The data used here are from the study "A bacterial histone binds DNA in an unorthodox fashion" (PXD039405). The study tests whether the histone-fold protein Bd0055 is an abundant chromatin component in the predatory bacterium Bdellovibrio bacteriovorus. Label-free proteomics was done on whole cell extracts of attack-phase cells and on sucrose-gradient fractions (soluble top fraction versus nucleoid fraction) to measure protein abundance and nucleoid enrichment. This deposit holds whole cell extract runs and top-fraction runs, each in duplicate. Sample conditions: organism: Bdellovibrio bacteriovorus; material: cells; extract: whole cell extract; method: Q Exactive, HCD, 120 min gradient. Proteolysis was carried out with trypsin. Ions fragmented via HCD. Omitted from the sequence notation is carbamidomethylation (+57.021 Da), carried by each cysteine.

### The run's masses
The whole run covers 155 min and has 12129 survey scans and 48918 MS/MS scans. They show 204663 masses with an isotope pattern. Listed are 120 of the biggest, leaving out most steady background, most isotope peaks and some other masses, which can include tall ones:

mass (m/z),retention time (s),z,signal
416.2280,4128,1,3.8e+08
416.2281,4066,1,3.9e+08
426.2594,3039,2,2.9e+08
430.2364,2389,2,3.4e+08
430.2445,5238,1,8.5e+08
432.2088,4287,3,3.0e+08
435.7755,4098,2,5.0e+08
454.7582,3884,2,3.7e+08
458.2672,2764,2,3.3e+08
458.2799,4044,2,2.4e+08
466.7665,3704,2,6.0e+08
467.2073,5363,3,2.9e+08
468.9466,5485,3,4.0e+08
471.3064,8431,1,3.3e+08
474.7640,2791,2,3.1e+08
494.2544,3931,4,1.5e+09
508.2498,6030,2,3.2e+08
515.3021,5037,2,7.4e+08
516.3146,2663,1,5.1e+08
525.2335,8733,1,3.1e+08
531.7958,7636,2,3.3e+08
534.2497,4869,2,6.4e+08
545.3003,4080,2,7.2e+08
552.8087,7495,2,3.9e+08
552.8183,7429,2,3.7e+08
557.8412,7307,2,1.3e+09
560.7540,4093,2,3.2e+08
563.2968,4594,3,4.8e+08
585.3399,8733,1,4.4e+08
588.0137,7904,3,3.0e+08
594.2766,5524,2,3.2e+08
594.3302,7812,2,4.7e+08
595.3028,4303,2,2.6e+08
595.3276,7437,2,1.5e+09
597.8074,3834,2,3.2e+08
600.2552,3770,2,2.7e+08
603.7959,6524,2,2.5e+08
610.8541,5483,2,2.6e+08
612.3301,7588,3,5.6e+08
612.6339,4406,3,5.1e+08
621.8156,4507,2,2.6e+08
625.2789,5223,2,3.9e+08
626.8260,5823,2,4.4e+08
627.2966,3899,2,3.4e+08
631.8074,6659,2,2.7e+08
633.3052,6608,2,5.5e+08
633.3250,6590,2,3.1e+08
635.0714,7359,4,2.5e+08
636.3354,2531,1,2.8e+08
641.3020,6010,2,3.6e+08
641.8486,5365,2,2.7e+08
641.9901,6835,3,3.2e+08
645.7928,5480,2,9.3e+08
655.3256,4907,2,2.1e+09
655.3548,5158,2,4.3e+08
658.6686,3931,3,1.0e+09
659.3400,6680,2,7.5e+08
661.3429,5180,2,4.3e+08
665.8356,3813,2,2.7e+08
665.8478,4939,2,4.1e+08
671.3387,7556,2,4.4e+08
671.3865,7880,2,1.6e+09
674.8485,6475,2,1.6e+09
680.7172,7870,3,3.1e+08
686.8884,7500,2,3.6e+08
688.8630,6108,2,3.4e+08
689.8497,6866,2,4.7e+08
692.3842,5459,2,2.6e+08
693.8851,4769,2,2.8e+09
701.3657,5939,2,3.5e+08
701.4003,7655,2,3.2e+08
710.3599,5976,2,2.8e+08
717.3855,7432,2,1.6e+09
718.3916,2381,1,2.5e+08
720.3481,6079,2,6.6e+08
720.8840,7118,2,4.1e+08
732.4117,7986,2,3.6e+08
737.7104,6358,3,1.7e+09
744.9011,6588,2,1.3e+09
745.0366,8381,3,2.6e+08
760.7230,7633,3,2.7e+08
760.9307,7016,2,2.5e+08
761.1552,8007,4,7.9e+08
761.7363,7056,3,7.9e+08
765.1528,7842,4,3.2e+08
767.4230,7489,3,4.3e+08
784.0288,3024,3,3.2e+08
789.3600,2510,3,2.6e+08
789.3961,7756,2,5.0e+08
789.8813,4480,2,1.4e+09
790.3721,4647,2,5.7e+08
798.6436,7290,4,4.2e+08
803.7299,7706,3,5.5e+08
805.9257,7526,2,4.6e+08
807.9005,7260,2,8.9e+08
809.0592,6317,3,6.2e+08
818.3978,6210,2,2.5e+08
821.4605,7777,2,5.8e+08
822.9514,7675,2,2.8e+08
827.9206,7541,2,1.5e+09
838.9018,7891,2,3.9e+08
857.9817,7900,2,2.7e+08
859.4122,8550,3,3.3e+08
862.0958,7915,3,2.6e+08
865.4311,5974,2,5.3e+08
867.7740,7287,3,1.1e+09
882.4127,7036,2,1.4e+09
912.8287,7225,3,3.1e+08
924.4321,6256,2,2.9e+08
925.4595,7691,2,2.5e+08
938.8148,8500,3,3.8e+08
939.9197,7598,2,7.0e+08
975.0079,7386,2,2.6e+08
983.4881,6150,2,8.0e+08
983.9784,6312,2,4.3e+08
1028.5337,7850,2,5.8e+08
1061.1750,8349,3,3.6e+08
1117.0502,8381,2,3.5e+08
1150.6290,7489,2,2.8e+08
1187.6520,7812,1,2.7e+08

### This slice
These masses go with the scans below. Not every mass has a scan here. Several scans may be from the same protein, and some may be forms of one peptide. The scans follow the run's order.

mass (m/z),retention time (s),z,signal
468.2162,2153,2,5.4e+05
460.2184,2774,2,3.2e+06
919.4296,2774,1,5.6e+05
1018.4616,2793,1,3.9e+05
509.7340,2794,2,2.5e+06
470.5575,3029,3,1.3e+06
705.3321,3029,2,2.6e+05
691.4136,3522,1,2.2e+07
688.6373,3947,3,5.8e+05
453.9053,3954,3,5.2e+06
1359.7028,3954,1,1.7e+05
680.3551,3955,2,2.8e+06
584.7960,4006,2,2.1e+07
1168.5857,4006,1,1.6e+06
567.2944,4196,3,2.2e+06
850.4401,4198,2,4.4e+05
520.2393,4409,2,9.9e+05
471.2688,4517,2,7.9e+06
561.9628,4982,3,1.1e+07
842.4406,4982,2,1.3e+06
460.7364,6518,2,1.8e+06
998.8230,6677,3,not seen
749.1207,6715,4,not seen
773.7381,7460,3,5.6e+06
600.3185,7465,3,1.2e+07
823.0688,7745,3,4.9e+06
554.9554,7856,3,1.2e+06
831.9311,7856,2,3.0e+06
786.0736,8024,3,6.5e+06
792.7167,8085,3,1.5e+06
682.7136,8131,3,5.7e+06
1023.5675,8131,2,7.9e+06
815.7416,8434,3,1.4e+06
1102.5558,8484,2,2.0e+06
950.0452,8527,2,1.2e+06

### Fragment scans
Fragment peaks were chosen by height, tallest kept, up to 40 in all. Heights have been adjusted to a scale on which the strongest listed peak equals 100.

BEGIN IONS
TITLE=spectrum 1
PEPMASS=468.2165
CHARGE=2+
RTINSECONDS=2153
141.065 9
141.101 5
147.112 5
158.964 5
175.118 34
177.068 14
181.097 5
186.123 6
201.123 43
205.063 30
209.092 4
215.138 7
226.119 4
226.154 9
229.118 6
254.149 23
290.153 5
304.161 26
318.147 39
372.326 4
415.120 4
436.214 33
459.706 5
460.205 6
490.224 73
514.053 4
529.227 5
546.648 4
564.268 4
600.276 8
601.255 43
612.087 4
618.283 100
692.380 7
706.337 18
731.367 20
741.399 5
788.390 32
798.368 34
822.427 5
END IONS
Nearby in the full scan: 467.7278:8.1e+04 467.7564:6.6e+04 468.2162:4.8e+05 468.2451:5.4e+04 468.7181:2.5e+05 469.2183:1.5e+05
Best candidate: M(ox)GLQGEER
Confidence: 99%
Matched peaks: y1 175.118, y2 304.161, y4 490.224, y5 618.283, y6 731.367, y7 788.390, b2 205.063, b3 318.147, y5-H2O 600.276, y5-NH3 601.255, b2-CH4SO 141.065, b3-CH4SO 254.149, a2 177.068, a3 290.153, precursor-CH4SO++ 436.214, precursor-NH3++ 459.706

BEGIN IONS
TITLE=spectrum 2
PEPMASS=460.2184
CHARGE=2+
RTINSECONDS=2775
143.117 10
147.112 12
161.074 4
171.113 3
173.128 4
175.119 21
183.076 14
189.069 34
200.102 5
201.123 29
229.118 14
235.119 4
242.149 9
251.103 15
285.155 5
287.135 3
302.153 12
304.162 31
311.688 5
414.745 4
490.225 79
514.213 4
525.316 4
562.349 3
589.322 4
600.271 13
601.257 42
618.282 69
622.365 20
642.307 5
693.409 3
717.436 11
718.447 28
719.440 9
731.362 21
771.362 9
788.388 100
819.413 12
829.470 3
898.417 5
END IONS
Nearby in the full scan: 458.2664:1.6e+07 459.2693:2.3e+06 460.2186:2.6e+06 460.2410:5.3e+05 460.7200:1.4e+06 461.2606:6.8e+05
Compared with scan 1, this peptide measures about 16.00 Da lighter. The peaks in common include scan 1's y1, y2, y4, y5, y6 and y7. Moved by the same mass: scan 1's b2 to 189.069, b3 to 302.153.
Best candidate: MGLQGEER
Confidence: 99%
Matched peaks: y1 175.119, y2 304.162, y4 490.225, y5 618.282, y6 731.362, y7 788.388, b2 189.069, b3 302.153, y2-NH3 287.135, y5-H2O 600.271, y5-NH3 601.257, y7-NH3 771.362, a2 161.074, internal GL-CO 143.117, internal GL 171.113, internal LQ 242.149

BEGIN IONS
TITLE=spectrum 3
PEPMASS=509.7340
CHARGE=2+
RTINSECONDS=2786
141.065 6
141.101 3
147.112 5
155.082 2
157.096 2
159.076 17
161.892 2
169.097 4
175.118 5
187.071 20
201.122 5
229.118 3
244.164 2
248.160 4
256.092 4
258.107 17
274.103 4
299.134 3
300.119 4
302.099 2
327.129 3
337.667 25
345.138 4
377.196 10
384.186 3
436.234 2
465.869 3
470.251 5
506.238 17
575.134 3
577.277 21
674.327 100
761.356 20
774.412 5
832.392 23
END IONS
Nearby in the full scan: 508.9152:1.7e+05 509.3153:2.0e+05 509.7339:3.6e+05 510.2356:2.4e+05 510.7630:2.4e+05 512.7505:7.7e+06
Best candidate: ADASPAEMAR
Confidence: 99%
Matched peaks: y1 175.118, y3 377.196, y4 506.238, y5 577.277, y6 674.327, y6++ 337.667, y7 761.356, y8 832.392, b2 187.071, b3 258.107, b4 345.138, b4-H2O 327.129, a2 159.076, internal PA-CO 141.101, internal PA 169.097, internal DAS-H2O 256.092, internal DAS 274.103

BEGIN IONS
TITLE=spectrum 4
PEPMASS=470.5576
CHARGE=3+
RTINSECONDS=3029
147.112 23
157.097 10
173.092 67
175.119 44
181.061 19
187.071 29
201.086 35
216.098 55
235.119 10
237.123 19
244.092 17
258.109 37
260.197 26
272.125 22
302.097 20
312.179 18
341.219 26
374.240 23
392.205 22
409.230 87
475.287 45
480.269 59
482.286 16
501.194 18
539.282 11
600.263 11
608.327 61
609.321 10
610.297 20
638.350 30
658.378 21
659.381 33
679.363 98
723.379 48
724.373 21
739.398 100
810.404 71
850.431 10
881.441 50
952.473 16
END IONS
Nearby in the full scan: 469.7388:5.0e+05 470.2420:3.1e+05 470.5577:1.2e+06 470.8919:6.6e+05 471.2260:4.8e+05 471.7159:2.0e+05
Best candidate: VGDADAAMAQAPHR
Confidence: 99%
Matched peaks: y1 175.119, y2 312.179, y3 409.230, y4 480.269, y5 608.327, y6 679.363, y7 810.404, y8 881.441, y9 952.473, b2 157.097, b3 272.125, b7 600.263, y3-NH3 392.205, internal DA 187.071, internal PH 235.119, internal GDA 244.092, internal ADA 258.109, internal DAD 302.097

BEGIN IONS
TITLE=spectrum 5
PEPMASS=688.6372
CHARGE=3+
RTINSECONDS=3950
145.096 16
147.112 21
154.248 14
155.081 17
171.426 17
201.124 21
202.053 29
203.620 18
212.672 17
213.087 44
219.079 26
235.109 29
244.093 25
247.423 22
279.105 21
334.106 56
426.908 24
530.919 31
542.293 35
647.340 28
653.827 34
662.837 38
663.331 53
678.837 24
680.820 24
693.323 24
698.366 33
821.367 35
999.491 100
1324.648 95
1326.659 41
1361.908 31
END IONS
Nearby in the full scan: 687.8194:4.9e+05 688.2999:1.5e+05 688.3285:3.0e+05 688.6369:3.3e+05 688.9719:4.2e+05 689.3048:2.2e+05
Best candidate: AM(ox)DFSGDPDLTAEGHAQASK
Confidence: 90%
Matched peaks: y1 147.112, y7 698.366, y10 999.491, y13 1324.648, y13++ 662.837, b2 219.079, b3 334.106, y13-H2O++ 653.827, b2-CH4SO 155.081

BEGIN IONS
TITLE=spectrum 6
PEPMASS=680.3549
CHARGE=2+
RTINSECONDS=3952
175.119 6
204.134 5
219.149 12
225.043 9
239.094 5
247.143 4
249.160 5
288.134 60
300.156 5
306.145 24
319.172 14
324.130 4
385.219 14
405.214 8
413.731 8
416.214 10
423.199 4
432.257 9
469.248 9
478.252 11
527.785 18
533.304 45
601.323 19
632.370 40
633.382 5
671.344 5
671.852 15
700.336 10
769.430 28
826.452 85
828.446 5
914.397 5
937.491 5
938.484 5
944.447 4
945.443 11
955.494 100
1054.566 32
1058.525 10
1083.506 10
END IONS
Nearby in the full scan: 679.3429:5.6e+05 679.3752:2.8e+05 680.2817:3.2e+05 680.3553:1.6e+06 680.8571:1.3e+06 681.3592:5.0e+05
Best candidate: GTFVEGHVTLGSR
Confidence: 99%
Matched peaks: y1 175.119, y3 319.172, y4 432.257, y5 533.304, y6 632.370, y7 769.430, y7++ 385.219, y8 826.452, y8++ 413.731, y9 955.494, y9++ 478.252, y10 1054.566, y10++ 527.785, y11++ 601.323, b3 306.145, b4 405.214, y9-H2O 937.491, y9-H2O++ 469.248, b3-H2O 288.134, precursor-H2O++ 671.344, internal FV-CO 219.149, internal FV 247.143, internal EGH 324.130, internal VEGH 423.199

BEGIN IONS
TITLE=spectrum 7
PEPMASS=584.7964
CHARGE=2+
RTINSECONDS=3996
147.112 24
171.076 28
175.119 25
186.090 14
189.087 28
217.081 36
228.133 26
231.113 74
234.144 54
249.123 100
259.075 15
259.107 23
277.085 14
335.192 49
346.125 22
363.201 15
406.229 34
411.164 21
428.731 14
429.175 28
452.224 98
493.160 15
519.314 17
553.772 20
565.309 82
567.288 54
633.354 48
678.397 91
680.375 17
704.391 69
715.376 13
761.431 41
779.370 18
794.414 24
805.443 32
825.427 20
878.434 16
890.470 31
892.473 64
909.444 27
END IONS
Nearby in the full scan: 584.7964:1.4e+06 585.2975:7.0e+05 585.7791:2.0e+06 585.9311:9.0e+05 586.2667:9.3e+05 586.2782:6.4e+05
Best candidate: EFSTANLATSK
Confidence: 99%
Matched peaks: y1 147.112, y2 234.144, y3 335.192, y4 406.229, y5 519.314, y6 633.354, y7 704.391, y8 805.443, y9 892.473, b2-H2O 259.107, a2 249.123

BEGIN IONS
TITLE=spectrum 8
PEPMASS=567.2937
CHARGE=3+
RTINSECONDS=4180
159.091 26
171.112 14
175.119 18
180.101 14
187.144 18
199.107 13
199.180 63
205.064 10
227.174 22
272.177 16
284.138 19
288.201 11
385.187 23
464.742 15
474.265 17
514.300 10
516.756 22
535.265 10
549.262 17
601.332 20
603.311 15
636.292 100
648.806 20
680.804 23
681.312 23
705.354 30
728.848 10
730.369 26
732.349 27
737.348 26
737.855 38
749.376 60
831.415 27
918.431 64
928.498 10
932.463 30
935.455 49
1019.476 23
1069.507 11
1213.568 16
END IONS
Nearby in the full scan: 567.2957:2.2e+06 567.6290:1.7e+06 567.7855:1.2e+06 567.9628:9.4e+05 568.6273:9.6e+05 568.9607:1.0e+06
Best candidate: IIIM(ox)GSHTVEEGIER
Confidence: 99%
Matched peaks: y1 175.119, y4 474.265, y5 603.311, y6 732.349, y7 831.415, y8 932.463, y9++ 535.265, y11 1213.568, y12++ 680.804, y13++ 737.348, b2 227.174, y12-CH4SO++ 648.806, y13-CH4SO++ 705.354, a2 199.180, y13++ 13C 737.855
Probable second peptide in the scan: ITGMESPEIR/2 at m/z 566.79, with y2 288.201, y4 514.300, y6 730.369, y8 918.431, y9 1019.476

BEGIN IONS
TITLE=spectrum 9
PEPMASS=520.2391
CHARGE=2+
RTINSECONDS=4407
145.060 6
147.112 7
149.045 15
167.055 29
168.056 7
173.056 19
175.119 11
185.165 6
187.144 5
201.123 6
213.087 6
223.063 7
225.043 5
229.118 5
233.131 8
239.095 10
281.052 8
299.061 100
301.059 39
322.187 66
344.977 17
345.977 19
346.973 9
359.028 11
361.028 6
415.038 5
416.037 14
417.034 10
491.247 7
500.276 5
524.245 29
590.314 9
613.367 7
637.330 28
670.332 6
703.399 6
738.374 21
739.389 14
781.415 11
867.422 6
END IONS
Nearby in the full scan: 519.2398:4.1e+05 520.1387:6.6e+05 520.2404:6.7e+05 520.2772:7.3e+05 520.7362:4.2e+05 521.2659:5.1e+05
Best candidate: GDETLSDFR
Confidence: 99%
Matched peaks: y1 175.119, y2 322.187, y4 524.245, y5 637.330, y6 738.374, y7 867.422, b2 173.056, a2 145.060

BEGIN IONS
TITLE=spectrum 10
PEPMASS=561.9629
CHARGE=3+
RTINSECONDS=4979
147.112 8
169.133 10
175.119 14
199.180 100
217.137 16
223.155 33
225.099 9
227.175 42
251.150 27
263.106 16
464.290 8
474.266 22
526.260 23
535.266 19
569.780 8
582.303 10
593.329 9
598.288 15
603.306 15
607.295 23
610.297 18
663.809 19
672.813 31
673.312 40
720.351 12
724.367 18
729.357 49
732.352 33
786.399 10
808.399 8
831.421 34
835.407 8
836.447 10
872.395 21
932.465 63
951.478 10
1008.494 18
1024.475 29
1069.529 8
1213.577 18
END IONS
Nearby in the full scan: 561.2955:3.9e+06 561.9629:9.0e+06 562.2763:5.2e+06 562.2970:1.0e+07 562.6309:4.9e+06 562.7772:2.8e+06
Relative to scan 8, this peptide measures about 15.99 Da lighter. Recurring here: scan 8's y1, y4, y5, y6, y7, y8, y9++ and y11. Moved by the same mass, divided by the ion's charge: scan 8's y12++ to 672.813, y13++ to 729.357.
Best candidate: IIIMGSHTVEEGIER
Confidence: 99%
Matched peaks: y1 175.119, y4 474.266, y5 603.306, y6 732.352, y7 831.421, y8 932.465, y9 1069.529, y9++ 535.266, y11 1213.577, y11++ 607.295, y12++ 672.813, y13++ 729.357, b2 227.175, y9-H2O++ 526.260, y10-H2O++ 569.780, y11-H2O++ 598.288, y12-H2O++ 663.809, y13-H2O++ 720.351, a2 199.180, internal SH 225.099, y12++ 13C 673.312

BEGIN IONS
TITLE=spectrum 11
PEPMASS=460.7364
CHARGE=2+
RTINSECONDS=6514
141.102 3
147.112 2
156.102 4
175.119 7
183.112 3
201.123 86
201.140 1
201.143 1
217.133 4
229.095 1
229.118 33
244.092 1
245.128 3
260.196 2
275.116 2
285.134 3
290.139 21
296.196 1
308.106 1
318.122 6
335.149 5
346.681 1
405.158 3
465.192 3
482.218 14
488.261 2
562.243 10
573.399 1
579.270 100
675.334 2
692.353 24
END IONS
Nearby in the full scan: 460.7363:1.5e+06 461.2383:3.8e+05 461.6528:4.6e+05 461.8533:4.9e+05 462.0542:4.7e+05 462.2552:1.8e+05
Best candidate: DILPFCR
Confidence: 99%
Matched peaks: y1 175.119, y2 335.149, y3 482.218, y4 579.270, y4++ 290.139, y5 692.353, y5++ 346.681, b2 229.118, y2-NH3 318.122, y3-NH3 465.192, y4-NH3 562.243, y5-NH3 675.334, a2 201.123, internal PF-CO 217.133, internal PF 245.128, internal FC 308.106, internal PFC 405.158

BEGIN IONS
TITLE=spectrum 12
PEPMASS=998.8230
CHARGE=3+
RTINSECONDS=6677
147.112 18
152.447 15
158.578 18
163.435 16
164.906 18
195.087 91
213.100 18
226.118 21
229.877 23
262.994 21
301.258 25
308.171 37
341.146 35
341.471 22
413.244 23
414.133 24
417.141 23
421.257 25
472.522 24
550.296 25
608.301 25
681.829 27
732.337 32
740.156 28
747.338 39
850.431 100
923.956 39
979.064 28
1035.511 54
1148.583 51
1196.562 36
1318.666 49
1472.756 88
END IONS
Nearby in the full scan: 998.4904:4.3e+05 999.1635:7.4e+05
Best candidate: HGIIEIGEN(deam)NHFCPGAVIGGAPQDLSYK
Confidence: 45%
Competing matches: HGIIEIGENN(deam)HFCPGAVIGGAPQDLSYK, probability 35%; HGIIEIGENNHFCPGAVIGGAPQDLSYK with an M+1 precursor, probability 5%
The extra dalton could be deamidation or an isotope peak.
Matched peaks, assuming the first: y1 147.112, y7 850.431, y10 1035.511, y11 1148.583, y15 1472.756, b2 195.087, b3 308.171, b4 421.257, b5 550.296, b11++ 608.301, b12++ 681.829, internal PQ 226.118, internal PQD 341.146

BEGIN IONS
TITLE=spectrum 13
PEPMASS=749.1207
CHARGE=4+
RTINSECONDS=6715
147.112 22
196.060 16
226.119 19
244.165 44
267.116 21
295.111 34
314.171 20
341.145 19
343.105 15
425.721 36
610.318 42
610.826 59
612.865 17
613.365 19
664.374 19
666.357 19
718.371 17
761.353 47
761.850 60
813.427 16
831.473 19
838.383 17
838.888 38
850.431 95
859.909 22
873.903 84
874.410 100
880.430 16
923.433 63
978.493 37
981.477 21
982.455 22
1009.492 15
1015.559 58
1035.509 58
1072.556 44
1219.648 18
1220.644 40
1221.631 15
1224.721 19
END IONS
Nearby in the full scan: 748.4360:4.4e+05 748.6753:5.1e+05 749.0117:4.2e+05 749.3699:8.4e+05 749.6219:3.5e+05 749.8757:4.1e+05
Best candidate: HGIIEIGENNHFCPGAVIGGAPQDLSYK
Confidence: 90%
Matched peaks: y1 147.112, y7 850.431, y7++ 425.721, y9 978.493, y10 1035.509, b13++ 761.353, b15++ 838.383, b16++ 873.903, b17++ 923.433, internal PGA 226.119, internal PQD 341.145, b13++ 13C 761.850, b16++ 13C 874.410

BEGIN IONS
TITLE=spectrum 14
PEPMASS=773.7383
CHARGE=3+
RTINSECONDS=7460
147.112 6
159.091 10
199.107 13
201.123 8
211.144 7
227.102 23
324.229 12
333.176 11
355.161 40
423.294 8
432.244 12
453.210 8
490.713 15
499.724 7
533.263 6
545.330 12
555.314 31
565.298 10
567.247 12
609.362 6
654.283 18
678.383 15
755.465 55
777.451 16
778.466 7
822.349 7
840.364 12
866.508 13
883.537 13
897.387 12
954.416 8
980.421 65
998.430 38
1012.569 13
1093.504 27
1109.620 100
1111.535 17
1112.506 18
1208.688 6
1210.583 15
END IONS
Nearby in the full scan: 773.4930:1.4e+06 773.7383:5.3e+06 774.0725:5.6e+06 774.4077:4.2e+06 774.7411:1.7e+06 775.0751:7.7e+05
Best candidate: DLSHNSWGTIVPEQPILVADK
Confidence: 99%
Matched peaks: y1 147.112, y3 333.176, y4 432.244, y5 545.330, y7 755.465, y9 1012.569, y10 1109.620, y10++ 555.314, y11 1208.688, b4 453.210, b5 567.247, b6 654.283, b7 840.364, b8 897.387, b9 998.430, b9++ 499.724, b11 1210.583, y8-NH3 866.508, b7-H2O 822.349, b9-H2O 980.421, b9-H2O++ 490.713, b10-H2O 1093.504, a2 201.123, internal PE-CO 199.107, internal PI 211.144, internal PE 227.102, internal PIL 324.229, internal PEQ 355.161, internal PILV 423.294, internal PEQPI 565.298, internal PILVAD 609.362, internal PEQPIL 678.383, immonium W 159.091

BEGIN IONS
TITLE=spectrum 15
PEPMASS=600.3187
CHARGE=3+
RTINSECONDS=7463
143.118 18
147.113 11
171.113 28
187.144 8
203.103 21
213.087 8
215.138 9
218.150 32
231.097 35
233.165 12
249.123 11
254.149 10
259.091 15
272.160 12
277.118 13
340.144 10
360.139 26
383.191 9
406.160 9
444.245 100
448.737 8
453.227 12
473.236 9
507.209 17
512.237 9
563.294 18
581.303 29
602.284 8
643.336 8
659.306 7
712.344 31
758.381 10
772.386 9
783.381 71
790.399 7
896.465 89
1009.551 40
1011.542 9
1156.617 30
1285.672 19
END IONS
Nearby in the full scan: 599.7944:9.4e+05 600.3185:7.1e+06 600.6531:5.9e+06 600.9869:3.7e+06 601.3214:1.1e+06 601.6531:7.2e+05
Best candidate: LGLTEEFILAMHPEAK
Confidence: 99%
Matched peaks: y1 147.113, y2 218.150, y4 444.245, y5 581.303, y6 712.344, y7 783.381, y8 896.465, y8++ 448.737, y9 1009.551, y10 1156.617, y11 1285.672, y13++ 758.381, b2 171.113, b6 643.336, b7 790.399, y5-H2O 563.294, y7-H2O++ 383.191, b7-H2O 772.386, a2 143.118, internal LT-CO 187.144, internal TE-CO 203.103, internal TE-H2O 213.087, internal LT 215.138, internal TE 231.097, internal EF-CO 249.123, internal GLT-H2O 254.149, internal EE 259.091, internal GLT 272.160, internal EF 277.118, internal AMH 340.144, internal TEE 360.139, internal EEF 406.160, internal LAMH 453.227, internal TEEF 507.209

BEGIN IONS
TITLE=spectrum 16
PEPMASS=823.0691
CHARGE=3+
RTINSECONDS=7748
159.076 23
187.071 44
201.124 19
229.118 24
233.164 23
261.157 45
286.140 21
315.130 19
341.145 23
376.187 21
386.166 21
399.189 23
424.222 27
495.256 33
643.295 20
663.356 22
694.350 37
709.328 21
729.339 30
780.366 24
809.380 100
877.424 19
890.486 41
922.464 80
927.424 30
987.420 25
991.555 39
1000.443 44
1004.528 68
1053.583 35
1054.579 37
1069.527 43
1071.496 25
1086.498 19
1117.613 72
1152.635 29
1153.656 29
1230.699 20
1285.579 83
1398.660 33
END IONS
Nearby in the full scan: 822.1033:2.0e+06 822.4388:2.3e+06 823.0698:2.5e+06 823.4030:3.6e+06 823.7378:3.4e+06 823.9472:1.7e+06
Best candidate: DAVGSAAHAFGSVDLFIDAQAYNK
Confidence: 99%
Matched peaks: y2 261.157, y3 424.222, y4 495.256, y6 694.350, y7 809.380, y8 922.464, y9 1069.527, b2 187.071, b3 286.140, b8 709.328, b9 780.366, b10 927.424, b12 1071.496, b14 1285.579, b14++ 643.295, b15 1398.660, a2 159.076, internal DL-CO 201.124, internal DL 229.118, internal DAQ 315.130, internal DLF 376.187, internal DAQA 386.166

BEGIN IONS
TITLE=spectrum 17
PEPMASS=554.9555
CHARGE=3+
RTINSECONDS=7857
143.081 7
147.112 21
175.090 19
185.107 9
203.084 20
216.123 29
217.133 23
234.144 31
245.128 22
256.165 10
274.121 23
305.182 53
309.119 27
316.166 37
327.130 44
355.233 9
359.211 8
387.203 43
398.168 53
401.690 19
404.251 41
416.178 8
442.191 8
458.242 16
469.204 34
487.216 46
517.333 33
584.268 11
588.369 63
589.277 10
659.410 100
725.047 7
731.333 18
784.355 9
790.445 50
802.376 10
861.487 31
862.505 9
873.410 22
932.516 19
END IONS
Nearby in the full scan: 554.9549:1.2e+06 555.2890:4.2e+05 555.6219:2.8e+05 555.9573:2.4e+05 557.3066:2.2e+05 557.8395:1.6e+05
Best candidate: ESQAAPFAAMAALVASK
Confidence: 99%
Matched peaks: y1 147.112, y2 234.144, y3 305.182, y4 404.251, y5 517.333, y6 588.369, y7 659.410, y8 790.445, y9 861.487, y10 932.516, b4 416.178, b5 487.216, b6 584.268, b7 731.333, b8 802.376, b9 873.410, b3-H2O 327.130, b4-H2O 398.168, b5-H2O 469.204, b8-H2O 784.355, internal AA 143.081, internal AM-CO 175.090, internal AM 203.084, internal PF-CO 217.133, internal PF 245.128, internal AAL 256.165, internal AAM 274.121, internal APF 316.166, internal AALV 355.233, internal AAPF 387.203, internal PFAAMA 589.277

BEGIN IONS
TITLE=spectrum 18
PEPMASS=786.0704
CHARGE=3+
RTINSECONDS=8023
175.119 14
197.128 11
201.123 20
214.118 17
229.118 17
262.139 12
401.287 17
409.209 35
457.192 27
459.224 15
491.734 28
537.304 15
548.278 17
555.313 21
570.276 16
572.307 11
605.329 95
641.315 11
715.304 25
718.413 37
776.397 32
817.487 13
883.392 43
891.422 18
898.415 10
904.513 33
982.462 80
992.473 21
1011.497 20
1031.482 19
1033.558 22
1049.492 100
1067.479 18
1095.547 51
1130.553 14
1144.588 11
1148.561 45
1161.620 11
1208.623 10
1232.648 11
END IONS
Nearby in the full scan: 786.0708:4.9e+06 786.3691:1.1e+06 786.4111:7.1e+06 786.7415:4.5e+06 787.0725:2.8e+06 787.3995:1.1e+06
Best candidate: IGHYDEPAVLLVGTDMEDLLR
Confidence: 99%
Matched peaks: y1 175.119, y3 401.287, y6 776.397, y7 891.422, y8 992.473, y9 1049.492, y10 1148.561, b6 715.304, b8 883.392, b9 982.462, b9++ 491.734, b10 1095.547, b10++ 548.278, b11 1208.623, y9-H2O 1031.482, y10-H2O 1130.553, internal DL-CO 201.123, internal DL 229.118

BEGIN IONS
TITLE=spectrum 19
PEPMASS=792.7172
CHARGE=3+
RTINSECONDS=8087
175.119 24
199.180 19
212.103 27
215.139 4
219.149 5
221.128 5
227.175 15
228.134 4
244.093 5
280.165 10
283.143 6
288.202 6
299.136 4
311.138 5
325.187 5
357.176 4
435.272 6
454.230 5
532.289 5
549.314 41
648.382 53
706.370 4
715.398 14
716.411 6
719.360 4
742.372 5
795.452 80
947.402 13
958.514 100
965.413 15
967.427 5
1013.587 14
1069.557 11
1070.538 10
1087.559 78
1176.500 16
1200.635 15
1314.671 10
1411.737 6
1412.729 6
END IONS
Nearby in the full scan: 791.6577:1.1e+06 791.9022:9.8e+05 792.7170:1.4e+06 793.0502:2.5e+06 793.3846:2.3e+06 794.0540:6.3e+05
Best candidate: ILNECTM(ox)SPNIEYFVNFIR
Confidence: 99%
Matched peaks: y1 175.119, y2 288.202, y3 435.272, y4 549.314, y5 648.382, y6 795.452, y7 958.514, y8 1087.559, y9 1200.635, y10 1314.671, y11 1411.737, y11++ 706.370, b2 227.175, b8 965.413, b10 1176.500, y4-NH3 532.289, y8-H2O 1069.557, y8-NH3 1070.538, b8-H2O 947.402, a2 199.180, internal PN 212.103, internal LN 228.134, internal NE 244.093, internal YF-CO 283.143, internal SPN 299.136, internal YF 311.138, internal PNI 325.187, internal LNE 357.176, internal PNIE 454.230, y11 13C 1412.729

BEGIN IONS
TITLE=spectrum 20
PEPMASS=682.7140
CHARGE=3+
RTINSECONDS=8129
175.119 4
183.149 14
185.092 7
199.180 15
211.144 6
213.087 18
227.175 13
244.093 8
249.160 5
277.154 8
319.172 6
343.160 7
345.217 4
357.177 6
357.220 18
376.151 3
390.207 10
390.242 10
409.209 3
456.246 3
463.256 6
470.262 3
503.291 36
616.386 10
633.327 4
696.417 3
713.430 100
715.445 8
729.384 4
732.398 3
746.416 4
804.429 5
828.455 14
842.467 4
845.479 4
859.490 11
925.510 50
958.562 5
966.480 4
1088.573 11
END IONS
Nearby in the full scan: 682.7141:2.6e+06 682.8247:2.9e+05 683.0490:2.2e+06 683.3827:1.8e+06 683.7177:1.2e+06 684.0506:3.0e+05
Best candidate: ILYLLNEVYPDPILAGSR
Confidence: 99%
Matched peaks: y1 175.119, y3 319.172, y4 390.207, y5 503.291, y6 616.386, y7 713.430, y7++ 357.220, y8 828.455, y9 925.510, y9++ 463.256, y10 1088.573, b2 227.175, b3 390.242, b7 859.490, b8 958.562, b7-NH3 842.467, a2 199.180, internal PI-CO 183.149, internal PD-CO 185.092, internal PI 211.144, internal PD 213.087, internal NE 244.093, internal LY-CO 249.160, internal LY 277.154, internal NEV 343.160, internal LNE 357.177, internal YPD 376.151, internal LNEV 456.246, internal LLNE 470.262

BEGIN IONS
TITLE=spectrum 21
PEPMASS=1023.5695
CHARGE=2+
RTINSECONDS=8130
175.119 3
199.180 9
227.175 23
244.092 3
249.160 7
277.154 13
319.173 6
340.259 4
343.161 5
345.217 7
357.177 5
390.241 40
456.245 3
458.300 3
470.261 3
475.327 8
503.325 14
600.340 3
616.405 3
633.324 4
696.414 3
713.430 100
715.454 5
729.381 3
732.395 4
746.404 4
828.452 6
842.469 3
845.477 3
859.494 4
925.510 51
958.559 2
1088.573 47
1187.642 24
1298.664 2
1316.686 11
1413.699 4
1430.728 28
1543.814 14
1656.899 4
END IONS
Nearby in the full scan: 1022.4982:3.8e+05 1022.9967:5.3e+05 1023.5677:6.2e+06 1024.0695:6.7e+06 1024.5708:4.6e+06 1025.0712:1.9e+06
The same neutral mass as scan 20, at another charge and at about the same time. The peaks in common include that scan's b7, b8, y1, y3, y7, y8, y9 and y10.
Best candidate: ILYLLNEVYPDPILAGSR
Confidence: 99%
Matched peaks: y1 175.119, y3 319.173, y7 713.430, y8 828.452, y9 925.510, y10 1088.573, y11 1187.642, y12 1316.686, b2 227.175, b3 390.241, b4 503.325, b5 616.405, b7 859.494, b8 958.559, y7-NH3 696.414, y12-H2O 1298.664, y13-NH3 1413.699, b7-NH3 842.469, a2 199.180, a4 475.327, internal NE 244.092, internal LY-CO 249.160, internal LY 277.154, internal NEV 343.161, internal LNE 357.177, internal LNEV 456.245, internal LLNE 470.261

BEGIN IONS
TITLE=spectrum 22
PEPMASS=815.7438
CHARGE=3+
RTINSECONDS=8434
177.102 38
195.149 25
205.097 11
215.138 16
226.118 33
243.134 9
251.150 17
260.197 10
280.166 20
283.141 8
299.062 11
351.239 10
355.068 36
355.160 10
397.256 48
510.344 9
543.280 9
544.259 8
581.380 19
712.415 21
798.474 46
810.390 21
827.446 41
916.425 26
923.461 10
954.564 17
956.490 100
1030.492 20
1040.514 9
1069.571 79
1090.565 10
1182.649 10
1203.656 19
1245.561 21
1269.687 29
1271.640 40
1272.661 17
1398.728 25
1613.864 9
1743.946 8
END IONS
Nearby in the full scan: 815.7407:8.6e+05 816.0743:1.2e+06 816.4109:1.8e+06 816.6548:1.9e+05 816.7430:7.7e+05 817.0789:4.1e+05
Best candidate: GFGGPQGTMTIESIIEDMALHLK
Confidence: 99%
Matched peaks: y2 260.197, y3 397.256, y4 510.344, y5 581.380, y6 712.415, y7 827.446, y8 956.490, y9 1069.571, y10 1182.649, y11 1269.687, y12 1398.728, b2 205.097, b6 544.259, b13-H2O 1245.561, a2 177.102, internal TI 215.138, internal PQ 226.118, internal IE 243.134, internal LH 251.150, internal GPQ 283.141

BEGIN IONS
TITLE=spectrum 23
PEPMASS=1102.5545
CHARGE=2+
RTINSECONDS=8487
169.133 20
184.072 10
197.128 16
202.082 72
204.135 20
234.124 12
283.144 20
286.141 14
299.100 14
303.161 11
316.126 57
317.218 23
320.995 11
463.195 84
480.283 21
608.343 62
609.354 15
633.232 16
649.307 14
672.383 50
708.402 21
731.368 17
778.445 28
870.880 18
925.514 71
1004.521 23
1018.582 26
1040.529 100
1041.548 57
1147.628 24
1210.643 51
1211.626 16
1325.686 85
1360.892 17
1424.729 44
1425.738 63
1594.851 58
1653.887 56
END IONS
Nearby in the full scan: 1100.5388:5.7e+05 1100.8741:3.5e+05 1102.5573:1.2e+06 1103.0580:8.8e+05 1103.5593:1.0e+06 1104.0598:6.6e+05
Best candidate: unassigned

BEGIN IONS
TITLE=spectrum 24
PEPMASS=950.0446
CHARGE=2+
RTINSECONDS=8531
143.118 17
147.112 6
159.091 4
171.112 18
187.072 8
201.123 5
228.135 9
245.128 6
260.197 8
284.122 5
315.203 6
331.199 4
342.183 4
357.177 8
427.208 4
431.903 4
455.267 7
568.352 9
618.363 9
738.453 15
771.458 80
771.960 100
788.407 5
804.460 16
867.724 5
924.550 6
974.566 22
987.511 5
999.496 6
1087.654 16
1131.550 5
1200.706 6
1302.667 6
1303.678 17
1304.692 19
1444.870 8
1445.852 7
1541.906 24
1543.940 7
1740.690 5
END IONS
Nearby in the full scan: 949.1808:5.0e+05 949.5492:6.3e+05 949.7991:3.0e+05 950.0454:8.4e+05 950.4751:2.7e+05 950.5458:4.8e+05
Best candidate: AVGEPPFLLGISVWTALK with an M+1 precursor
Confidence: 99%
Matched peaks: y1 147.112, y2 260.197, y5 618.363, y7 804.460, y9 974.566, y10 1087.654, y13 1444.870, y14 1541.906, y14++ 771.458, b2 171.112, b3 228.135, b4 357.177, a2 143.118, internal GE 187.072, internal IS 201.123, internal PF 245.128, internal GEP 284.122, internal PPF 342.183, internal PPFL 455.267, internal PPFLL 568.352, immonium W 159.091, y14++ 13C 771.960

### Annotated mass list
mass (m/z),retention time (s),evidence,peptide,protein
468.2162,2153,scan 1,M(ox)GLQGEER,Lipoprotein (Q6MNN9)
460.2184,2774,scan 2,MGLQGEER,Lipoprotein (Q6MNN9)
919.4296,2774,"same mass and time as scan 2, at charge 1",MGLQGEER,Lipoprotein (Q6MNN9)
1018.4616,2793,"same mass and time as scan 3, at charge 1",ADASPAEMAR,Lipoprotein (Q6MNN9)
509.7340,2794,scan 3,ADASPAEMAR,Lipoprotein (Q6MNN9)
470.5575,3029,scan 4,VGDADAAMAQAPHR,xdhB
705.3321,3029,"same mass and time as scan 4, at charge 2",VGDADAAMAQAPHR,xdhB
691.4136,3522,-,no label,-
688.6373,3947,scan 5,AM(ox)DFSGDPDLTAEGHAQASK,Probable phosphoglycerate mutase (Q6MNJ9)
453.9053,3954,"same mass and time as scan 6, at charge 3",GTFVEGHVTLGSR,lpxA
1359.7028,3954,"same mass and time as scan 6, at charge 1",GTFVEGHVTLGSR,lpxA
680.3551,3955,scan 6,GTFVEGHVTLGSR,lpxA
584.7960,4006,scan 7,EFSTANLATSK,lpxA
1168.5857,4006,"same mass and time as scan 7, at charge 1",EFSTANLATSK,lpxA
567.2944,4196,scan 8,IIIM(ox)GSHTVEEGIER,lpxA
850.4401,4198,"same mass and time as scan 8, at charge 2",IIIM(ox)GSHTVEEGIER,lpxA
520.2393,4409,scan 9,GDETLSDFR,Probable phosphoglycerate mutase (Q6MNJ9)
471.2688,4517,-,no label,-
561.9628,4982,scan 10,IIIMGSHTVEEGIER,lpxA
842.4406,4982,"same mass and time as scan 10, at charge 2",IIIMGSHTVEEGIER,lpxA
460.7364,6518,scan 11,DILPFCR,lpxA
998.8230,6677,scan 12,HGIIEIGEN(deam)NHFCPGAVIGGAPQDLSYK (uncertain),lpxA
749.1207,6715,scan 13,HGIIEIGENNHFCPGAVIGGAPQDLSYK,lpxA
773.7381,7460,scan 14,DLSHNSWGTIVPEQPILVADK,xdhB
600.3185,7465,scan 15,LGLTEEFILAMHPEAK,fabG
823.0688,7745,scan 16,DAVGSAAHAFGSVDLFIDAQAYNK,fabG
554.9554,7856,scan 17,ESQAAPFAAMAALVASK,xdhB
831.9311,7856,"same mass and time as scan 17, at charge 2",ESQAAPFAAMAALVASK,xdhB
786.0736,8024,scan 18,IGHYDEPAVLLVGTDMEDLLR,xdhB
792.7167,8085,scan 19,ILNECTM(ox)SPNIEYFVNFIR,lpxA
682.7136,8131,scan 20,ILYLLNEVYPDPILAGSR,fabG
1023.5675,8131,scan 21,ILYLLNEVYPDPILAGSR,fabG
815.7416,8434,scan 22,GFGGPQGTMTIESIIEDMALHLK,xdhB
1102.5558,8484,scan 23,no label,-
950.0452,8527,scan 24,AVGEPPFLLGISVWTALK with an M+1 precursor,xdhB

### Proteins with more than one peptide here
- Scans 1, 2 and 3: 2 peptides of Lipoprotein (Bd1205, Q6MNN9). These scans cover residues 48-57 and 128-135 of its 144 residues.
- Scans 4, 14, 17, 18, 22 and 24: 6 peptides of Xanthine dehydrogenase, C-terminal subunit (xdhB, Q6MJY2). These scans cover residues 69-110, 146-159, 231-247, 342-364 and 727-744 of its 775 residues.
- Scans 5 and 9: 2 peptides of Probable phosphoglycerate mutase (Bd1254, Q6MNJ9). These scans cover residues 12-31 and 81-89 of its 163 residues.
- Scans 6, 7, 8, 10, 11, 12, 13 and 19: 6 peptides of Acyl-UDP-N-acetylglucosamineO-acyltransferase (lpxA, Q6MMX7). These scans cover residues 39-79, 95-105, 181-187 and 222-255 of its 274 residues.
- Scans 15, 16, 20 and 21: 3 peptides of 3-ketoacyl-acyl carrier protein reductase (fabG, Q6MQQ5). These scans cover residues 79-102, 145-162 and 188-203 of its 250 residues.